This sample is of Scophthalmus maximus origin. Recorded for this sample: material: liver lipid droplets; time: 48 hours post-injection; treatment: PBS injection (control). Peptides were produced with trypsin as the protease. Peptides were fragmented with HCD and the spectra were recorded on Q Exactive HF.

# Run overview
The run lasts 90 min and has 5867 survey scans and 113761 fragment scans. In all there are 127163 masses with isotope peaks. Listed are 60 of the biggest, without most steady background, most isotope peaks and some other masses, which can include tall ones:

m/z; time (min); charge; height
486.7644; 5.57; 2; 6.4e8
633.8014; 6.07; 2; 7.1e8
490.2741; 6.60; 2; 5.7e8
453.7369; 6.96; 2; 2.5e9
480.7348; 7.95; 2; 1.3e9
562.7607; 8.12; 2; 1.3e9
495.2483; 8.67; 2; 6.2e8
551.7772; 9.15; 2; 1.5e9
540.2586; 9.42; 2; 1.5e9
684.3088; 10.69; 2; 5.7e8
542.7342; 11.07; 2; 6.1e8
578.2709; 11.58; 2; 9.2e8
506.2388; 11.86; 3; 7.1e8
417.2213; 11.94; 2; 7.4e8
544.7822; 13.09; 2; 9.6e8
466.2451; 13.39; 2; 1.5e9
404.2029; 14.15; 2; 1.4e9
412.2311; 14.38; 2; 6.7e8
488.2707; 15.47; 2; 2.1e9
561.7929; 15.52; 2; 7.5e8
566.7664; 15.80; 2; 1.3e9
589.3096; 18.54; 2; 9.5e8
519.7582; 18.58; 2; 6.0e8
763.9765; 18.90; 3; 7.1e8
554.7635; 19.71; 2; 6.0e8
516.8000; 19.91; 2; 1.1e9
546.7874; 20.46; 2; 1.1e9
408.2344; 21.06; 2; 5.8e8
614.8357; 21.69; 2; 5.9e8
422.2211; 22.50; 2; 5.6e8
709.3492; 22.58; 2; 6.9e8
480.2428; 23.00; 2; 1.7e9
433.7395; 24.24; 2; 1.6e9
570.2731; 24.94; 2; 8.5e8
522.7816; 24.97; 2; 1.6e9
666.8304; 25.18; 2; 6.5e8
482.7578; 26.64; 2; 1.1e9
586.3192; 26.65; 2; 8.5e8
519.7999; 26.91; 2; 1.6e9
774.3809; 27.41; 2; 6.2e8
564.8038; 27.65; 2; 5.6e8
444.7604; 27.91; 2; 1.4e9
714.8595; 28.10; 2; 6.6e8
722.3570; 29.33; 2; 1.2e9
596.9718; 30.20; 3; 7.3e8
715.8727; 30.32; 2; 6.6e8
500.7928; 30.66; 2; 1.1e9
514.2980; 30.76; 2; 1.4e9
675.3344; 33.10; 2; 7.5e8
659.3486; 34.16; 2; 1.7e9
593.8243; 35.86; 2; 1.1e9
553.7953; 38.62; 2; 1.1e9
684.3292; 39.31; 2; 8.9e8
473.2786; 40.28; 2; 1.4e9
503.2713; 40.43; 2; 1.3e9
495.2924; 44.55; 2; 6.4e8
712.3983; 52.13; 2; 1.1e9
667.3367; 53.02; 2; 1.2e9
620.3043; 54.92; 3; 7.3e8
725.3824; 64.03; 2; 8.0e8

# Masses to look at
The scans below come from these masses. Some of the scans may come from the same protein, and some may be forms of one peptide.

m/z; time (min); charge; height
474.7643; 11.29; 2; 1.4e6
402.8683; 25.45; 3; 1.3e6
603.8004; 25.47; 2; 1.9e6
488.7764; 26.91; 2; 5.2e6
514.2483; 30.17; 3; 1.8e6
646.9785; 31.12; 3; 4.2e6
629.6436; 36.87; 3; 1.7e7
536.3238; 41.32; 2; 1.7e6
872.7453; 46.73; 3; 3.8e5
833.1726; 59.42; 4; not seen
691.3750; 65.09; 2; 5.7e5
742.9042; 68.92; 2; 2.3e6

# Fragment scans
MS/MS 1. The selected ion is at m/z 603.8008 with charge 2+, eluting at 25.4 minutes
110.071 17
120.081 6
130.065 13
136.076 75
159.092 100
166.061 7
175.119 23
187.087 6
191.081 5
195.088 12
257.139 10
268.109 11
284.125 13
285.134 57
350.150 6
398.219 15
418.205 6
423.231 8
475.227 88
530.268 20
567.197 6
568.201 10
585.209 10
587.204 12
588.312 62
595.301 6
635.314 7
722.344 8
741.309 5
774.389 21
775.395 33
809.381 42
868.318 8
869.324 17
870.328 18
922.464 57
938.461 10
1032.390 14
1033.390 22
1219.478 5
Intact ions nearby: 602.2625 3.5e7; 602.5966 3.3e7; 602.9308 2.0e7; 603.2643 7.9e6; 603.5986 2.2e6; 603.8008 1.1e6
Peptide matches:
1. FHLSSPDTFR, probability 99%
Ion assignments: 175.119 y1 +R; 423.231 y3 +TF; 635.314 y5 +PD; 722.344 y6 +S; 809.381 y7 +S; 922.464 y8 +L; 530.268 y9(2+) +H; 285.134 b2 +FH; 398.219 b3 +L; 257.139 a2; 110.071 immonium H; 120.081 immonium F
Probably co-isolated: GHC[Carbamidomethyl]ETPGEYWLGNER [z=3] - 195.088 b2; 418.205 y3; 475.227 y4; 585.209 b5; 588.312 y5; 774.389 y6

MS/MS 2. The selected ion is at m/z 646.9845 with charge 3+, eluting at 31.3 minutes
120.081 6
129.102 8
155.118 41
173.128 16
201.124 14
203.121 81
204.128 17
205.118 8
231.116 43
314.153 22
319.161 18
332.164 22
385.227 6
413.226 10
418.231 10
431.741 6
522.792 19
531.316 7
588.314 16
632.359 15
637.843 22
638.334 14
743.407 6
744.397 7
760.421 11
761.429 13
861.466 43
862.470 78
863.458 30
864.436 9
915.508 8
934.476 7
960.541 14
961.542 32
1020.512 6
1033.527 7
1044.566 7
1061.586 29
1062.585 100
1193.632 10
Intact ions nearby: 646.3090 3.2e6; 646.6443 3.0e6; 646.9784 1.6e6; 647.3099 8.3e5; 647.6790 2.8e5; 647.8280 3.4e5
Peptide matches: no reliable match
Part of the spectrum fits: VMTVTQTLVDGK [z=2] - 231.116 b2; 319.161 y3; 332.164 b3; 418.231 y4; 531.316 y5; 632.359 y6; 760.421 y7; 861.466 y8; 960.541 y9; 1061.586 y10

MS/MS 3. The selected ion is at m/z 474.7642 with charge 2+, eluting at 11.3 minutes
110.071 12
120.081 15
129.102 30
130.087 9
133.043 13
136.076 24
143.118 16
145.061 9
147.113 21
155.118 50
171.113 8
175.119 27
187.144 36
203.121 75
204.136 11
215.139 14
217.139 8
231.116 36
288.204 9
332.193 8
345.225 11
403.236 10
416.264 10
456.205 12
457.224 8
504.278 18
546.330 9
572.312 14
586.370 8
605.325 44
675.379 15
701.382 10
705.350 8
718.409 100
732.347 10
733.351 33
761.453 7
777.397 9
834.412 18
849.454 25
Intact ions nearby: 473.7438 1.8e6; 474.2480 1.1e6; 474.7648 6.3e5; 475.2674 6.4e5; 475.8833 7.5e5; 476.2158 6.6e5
Peptide matches:
1. VMLTTAGGAK, probability 99%
Ion assignments: 147.113 y1 +K; 332.193 y4 +GGA; 504.278 y6 +TA; 605.325 y7 +T; 718.409 y8 +L; 849.454 y9 +M; 231.116 b2 +VM; 129.102 y1-H2O; 130.087 y1-NH3; 701.382 y8-NH3; 203.121 a2; 187.144 internal LT-CO; 215.139 internal LT

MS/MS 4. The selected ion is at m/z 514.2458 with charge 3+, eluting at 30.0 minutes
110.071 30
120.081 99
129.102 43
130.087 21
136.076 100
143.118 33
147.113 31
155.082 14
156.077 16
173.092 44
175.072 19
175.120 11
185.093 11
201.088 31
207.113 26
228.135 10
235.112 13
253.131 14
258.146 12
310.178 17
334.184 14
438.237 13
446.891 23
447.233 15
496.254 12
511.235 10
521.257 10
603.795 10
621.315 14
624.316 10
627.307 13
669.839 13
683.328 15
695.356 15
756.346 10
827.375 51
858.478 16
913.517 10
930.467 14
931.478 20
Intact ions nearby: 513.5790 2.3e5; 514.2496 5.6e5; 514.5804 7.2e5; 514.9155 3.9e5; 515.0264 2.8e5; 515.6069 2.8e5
Peptide matches:
1. APFHELYNMYQK, probability 90%
Ion assignments: 147.113 y1 +K; 438.237 y3 +YQ; 683.328 y5 +NM; 695.356 b6; 129.102 y1-H2O; 130.087 y1-NH3; 258.146 y2-NH3; 624.316 internal PFHEL; 110.071 immonium H; 120.081 immonium F; 136.076 immonium Y

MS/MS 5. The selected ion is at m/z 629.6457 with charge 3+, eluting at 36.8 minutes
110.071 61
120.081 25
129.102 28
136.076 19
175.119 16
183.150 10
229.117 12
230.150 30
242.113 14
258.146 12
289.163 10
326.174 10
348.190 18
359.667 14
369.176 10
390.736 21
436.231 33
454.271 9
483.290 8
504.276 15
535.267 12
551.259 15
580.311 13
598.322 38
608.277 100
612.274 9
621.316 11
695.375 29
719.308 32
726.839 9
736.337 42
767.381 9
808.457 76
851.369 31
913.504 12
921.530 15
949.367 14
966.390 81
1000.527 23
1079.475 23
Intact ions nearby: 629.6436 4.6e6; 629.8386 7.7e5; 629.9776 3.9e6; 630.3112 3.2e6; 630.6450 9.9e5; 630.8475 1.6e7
Peptide matches:
1. SGPLKDPLLDDQGDFNR, probability 99%
Ion assignments: 175.119 y1 +R; 289.163 y2 +N; 436.231 y3 +F; 551.259 y4 +D; 608.277 y5 +G; 736.337 y6 +Q; 851.369 y7 +D; 966.390 y8 +D; 1079.475 y9 +L; 242.113 b3 +SGP; 483.290 b5 +LK; 598.322 b6 +D; 695.375 b7 +P; 348.190 b7(2+); 808.457 b8 +L; 921.530 b9 +L; 719.308 y6-NH3; 359.667 y6-H2O(2+); 949.367 y8-NH3; 580.311 b6-H2O; 229.117 internal LD; 326.174 internal DPL; 120.081 immonium F

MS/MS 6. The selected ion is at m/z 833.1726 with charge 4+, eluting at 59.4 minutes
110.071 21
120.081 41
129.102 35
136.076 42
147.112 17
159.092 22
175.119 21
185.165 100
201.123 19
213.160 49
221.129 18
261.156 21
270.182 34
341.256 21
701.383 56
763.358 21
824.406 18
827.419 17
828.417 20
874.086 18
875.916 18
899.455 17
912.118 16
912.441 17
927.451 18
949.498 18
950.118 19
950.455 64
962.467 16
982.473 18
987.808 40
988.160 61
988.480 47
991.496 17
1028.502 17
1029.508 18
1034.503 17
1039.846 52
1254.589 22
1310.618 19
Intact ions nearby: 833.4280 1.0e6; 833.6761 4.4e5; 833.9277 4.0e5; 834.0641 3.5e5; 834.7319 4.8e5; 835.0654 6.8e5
Peptide matches:
1. LVGVLDILDEENRLPQPSDQHFTDTVHNK, probability 90%
Ion assignments: 147.112 y1 +K; 261.156 y2 +N; 763.358 y13(2+); 875.916 y15(2+) +PQ; 1310.618 y22(2+); 874.086 y22(3+); 950.118 y24(3+) +DI; 987.808 y25(3+) +L; 1039.846 y27(3+) +GV; 213.160 b2 +LV; 270.182 b3 +G; 129.102 y1-H2O; 185.165 a2; 201.123 internal TV; 110.071 immonium H; 120.081 immonium F

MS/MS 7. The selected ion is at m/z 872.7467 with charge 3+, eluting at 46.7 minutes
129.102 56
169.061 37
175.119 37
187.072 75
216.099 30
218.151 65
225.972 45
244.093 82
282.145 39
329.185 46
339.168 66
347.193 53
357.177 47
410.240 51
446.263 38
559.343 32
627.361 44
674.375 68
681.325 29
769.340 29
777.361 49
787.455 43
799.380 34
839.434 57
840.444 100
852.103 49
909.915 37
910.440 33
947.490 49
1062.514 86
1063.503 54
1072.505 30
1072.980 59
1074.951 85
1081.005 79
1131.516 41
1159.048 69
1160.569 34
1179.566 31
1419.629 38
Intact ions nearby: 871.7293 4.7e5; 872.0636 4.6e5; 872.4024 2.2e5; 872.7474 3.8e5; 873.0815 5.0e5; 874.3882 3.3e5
Peptide matches:
1. EGLGVNEVHYVDNQDC[Carbamidomethyl]IDLVEAK, probability 99%
Ion assignments: 218.151 y2 +AK; 347.193 y3 +E; 446.263 y4 +V; 559.343 y5 +L; 674.375 y6 +D; 787.455 y7 +I; 947.490 y8 +C[Carbamidomethyl]; 1062.514 y9 +D; 1419.629 y12 +DNQ; 909.915 y15(2+) +HYV; 1081.005 y18(2+) +NEV; 1159.048 y20(2+) +GV; 187.072 b2 +EG; 357.177 b4 +LG; 129.102 y1-H2O; 329.185 y3-H2O; 1072.505 y18-NH3(2+); 169.061 b2-H2O; 282.145 b3-H2O; 339.168 b4-H2O; 681.325 b7-H2O; 1179.566 b11-H2O; 769.340 b14-NH3(2+); 216.099 internal NE-CO; 244.093 internal NE

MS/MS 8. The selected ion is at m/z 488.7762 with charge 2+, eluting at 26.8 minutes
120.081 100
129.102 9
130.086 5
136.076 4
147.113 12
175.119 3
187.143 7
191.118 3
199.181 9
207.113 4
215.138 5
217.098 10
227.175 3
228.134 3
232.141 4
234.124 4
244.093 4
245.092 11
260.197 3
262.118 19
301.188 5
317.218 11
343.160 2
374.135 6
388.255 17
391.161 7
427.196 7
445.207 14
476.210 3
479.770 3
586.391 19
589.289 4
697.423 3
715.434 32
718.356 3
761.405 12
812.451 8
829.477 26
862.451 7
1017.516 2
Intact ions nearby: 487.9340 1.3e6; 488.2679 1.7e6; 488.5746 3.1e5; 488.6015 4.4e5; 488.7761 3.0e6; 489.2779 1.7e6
Peptide matches:
1. FNEVVAGLK, probability 99%
Ion assignments: 147.113 y1 +K; 260.197 y2 +L; 317.218 y3 +G; 388.255 y4 +A; 586.391 y6 +VV; 715.434 y7 +E; 829.477 y8 +N; 262.118 b2 +FN; 391.161 b3 +E; 129.102 y1-H2O; 130.086 y1-NH3; 697.423 y7-H2O; 812.451 y8-NH3; 245.092 b2-NH3; 374.135 b3-NH3; 234.124 a2; 479.770 precursor-H2O(2+); 228.134 internal VAG; 244.093 internal NE; 343.160 internal NEV; 120.081 immonium F

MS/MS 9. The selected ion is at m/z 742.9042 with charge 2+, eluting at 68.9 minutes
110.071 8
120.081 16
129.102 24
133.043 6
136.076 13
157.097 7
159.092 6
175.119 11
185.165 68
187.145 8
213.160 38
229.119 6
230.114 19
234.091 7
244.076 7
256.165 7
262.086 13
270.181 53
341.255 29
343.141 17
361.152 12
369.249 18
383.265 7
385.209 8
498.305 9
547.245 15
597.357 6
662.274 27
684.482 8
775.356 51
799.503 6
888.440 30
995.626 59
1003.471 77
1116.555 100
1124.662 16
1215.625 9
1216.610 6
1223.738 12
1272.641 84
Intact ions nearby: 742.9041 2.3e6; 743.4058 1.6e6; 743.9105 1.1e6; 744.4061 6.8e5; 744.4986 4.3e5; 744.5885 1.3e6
Peptide matches:
1. LVGVLDILDEENR, probability 99%
Ion assignments: 175.119 y1 +R; 547.245 y4 +EEN; 662.274 y5 +D; 775.356 y6 +L; 888.440 y7 +I; 1003.471 y8 +D; 1116.555 y9 +L; 1215.625 y10 +V; 1272.641 y11 +G; 213.160 b2 +LV; 270.181 b3 +G; 369.249 b4 +V; 597.357 b6 +LD; 185.165 a2; 341.255 a4; 129.102 internal VG-CO; 157.097 internal VG; 229.119 internal LD; 256.165 internal VGV; 385.209 internal GVLD

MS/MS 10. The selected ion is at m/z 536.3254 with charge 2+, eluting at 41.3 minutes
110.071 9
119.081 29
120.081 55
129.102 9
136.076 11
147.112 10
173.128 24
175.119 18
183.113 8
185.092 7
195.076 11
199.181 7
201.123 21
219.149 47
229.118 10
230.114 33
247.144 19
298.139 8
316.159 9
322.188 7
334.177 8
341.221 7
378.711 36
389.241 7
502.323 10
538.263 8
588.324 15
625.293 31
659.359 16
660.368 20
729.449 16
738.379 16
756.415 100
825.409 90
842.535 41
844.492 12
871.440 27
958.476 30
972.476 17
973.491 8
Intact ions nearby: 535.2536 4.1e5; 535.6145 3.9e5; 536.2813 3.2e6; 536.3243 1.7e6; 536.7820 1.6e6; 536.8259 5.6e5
Peptide matches:
1. TQLNILLEK, probability 60%
2. TQLNLLLEK, probability 30%
These differ only by I and L, which have the same mass.
Ion assignments (best match): 147.112 y1 +K; 389.241 y3 +LE; 502.323 y4 +L; 729.449 y6 +NI; 842.535 y7 +L; 230.114 b2 +TQ; 129.102 y1-H2O
Probably co-isolated: LSDPANWLR [z=2] - 175.119 y1; 201.123 b2; 588.324 y4; 659.359 y5; 756.415 y6; 871.440 y7; 958.476 y8

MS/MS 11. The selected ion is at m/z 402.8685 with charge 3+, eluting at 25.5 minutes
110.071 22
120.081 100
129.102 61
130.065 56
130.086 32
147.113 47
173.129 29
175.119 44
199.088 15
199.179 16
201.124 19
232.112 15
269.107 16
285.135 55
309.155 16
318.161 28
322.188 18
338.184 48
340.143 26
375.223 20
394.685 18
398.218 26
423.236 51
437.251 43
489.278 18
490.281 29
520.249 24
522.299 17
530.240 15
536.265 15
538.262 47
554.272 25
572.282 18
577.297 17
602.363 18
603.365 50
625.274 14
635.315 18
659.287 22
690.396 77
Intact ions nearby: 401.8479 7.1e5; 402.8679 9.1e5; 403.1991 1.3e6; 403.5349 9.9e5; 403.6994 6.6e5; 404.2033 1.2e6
Same neutral mass as scan 1, in a different charge state and at about the same time. Recurring here: that scan's b2, b3, y1, y3 and y5.
Peptide matches:
1. FHLSSPDTFR, probability 99%
Ion assignments: 175.119 y1 +R; 322.188 y2 +F; 423.236 y3 +T; 538.262 y4 +D; 635.315 y5 +P; 318.161 y5(2+); 285.135 b2 +FH; 398.218 b3 +L; 572.282 b5 +SS; 520.249 y4-H2O; 309.155 y5-H2O(2+); 554.272 b5-H2O; 338.184 internal HLS; 110.071 immonium H; 120.081 immonium F

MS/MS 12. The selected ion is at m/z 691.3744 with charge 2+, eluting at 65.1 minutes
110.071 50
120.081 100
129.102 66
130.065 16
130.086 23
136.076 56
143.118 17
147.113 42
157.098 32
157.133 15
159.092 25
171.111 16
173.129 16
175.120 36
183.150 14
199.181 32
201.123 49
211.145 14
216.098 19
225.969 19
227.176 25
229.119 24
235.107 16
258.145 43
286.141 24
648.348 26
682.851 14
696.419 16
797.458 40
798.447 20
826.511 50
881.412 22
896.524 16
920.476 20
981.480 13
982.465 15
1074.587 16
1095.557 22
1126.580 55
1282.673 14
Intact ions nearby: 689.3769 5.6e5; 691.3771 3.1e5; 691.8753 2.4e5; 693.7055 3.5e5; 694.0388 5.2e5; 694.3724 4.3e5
Peptide matches:
1. VGVDDVTGVFFVK, probability 98%
Ion assignments: 147.113 y1 +K; 797.458 y7; 896.524 y8 +V; 1126.580 y10 +DD; 1282.673 y12 +GV; 157.098 b2 +VG; 130.086 y1-NH3; 129.102 a2; 258.145 internal VTG; 120.081 immonium F

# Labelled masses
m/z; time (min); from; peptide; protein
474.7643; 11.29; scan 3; VMLTTAGGAK; Unconventional myosin-VI (A0A2U9D0Z4)
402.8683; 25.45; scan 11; FHLSSPDTFR; Unconventional myosin-VI (A0A2U9D0Z4)
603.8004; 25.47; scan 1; FHLSSPDTFR; Unconventional myosin-VI (A0A2U9D0Z4)
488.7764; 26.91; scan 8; FNEVVAGLK; Unconventional myosin-VI (A0A2U9D0Z4)
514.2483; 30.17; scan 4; APFHELYNMYQK; Unconventional myosin-VI (A0A2U9D0Z4)
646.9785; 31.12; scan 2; unlabelled; -
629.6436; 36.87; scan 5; SGPLKDPLLDDQGDFNR; Unconventional myosin-VI (A0A2U9D0Z4)
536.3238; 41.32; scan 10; TQLNILLEK (I or L uncertain); Unconventional myosin-VI (A0A2U9D0Z4)
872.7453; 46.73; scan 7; EGLGVNEVHYVDNQDC[Carbamidomethyl]IDLVEAK; Unconventional myosin-VI (A0A2U9D0Z4)
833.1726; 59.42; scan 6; LVGVLDILDEENRLPQPSDQHFTDTVHNK; Unconventional myosin-VI (A0A2U9D0Z4)
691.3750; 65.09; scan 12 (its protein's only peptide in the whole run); VGVDDVTGVFFVK; Putative phenylethanolamine N-methyltransferase (A0A2U9CMJ4) (rests on one peptide)
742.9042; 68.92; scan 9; LVGVLDILDEENR; Unconventional myosin-VI (A0A2U9D0Z4)

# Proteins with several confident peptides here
- Scans 1, 3, 4, 5, 6, 7, 8, 9, 10 and 11: 9 peptides of Unconventional myosin-VI (SMAX5B_000159, A0A2U9D0Z4). These scans cover residues 263-272, 303-319, 394-403, 499-550, 648-656, 708-719 and 852-860 of its 1266 residues.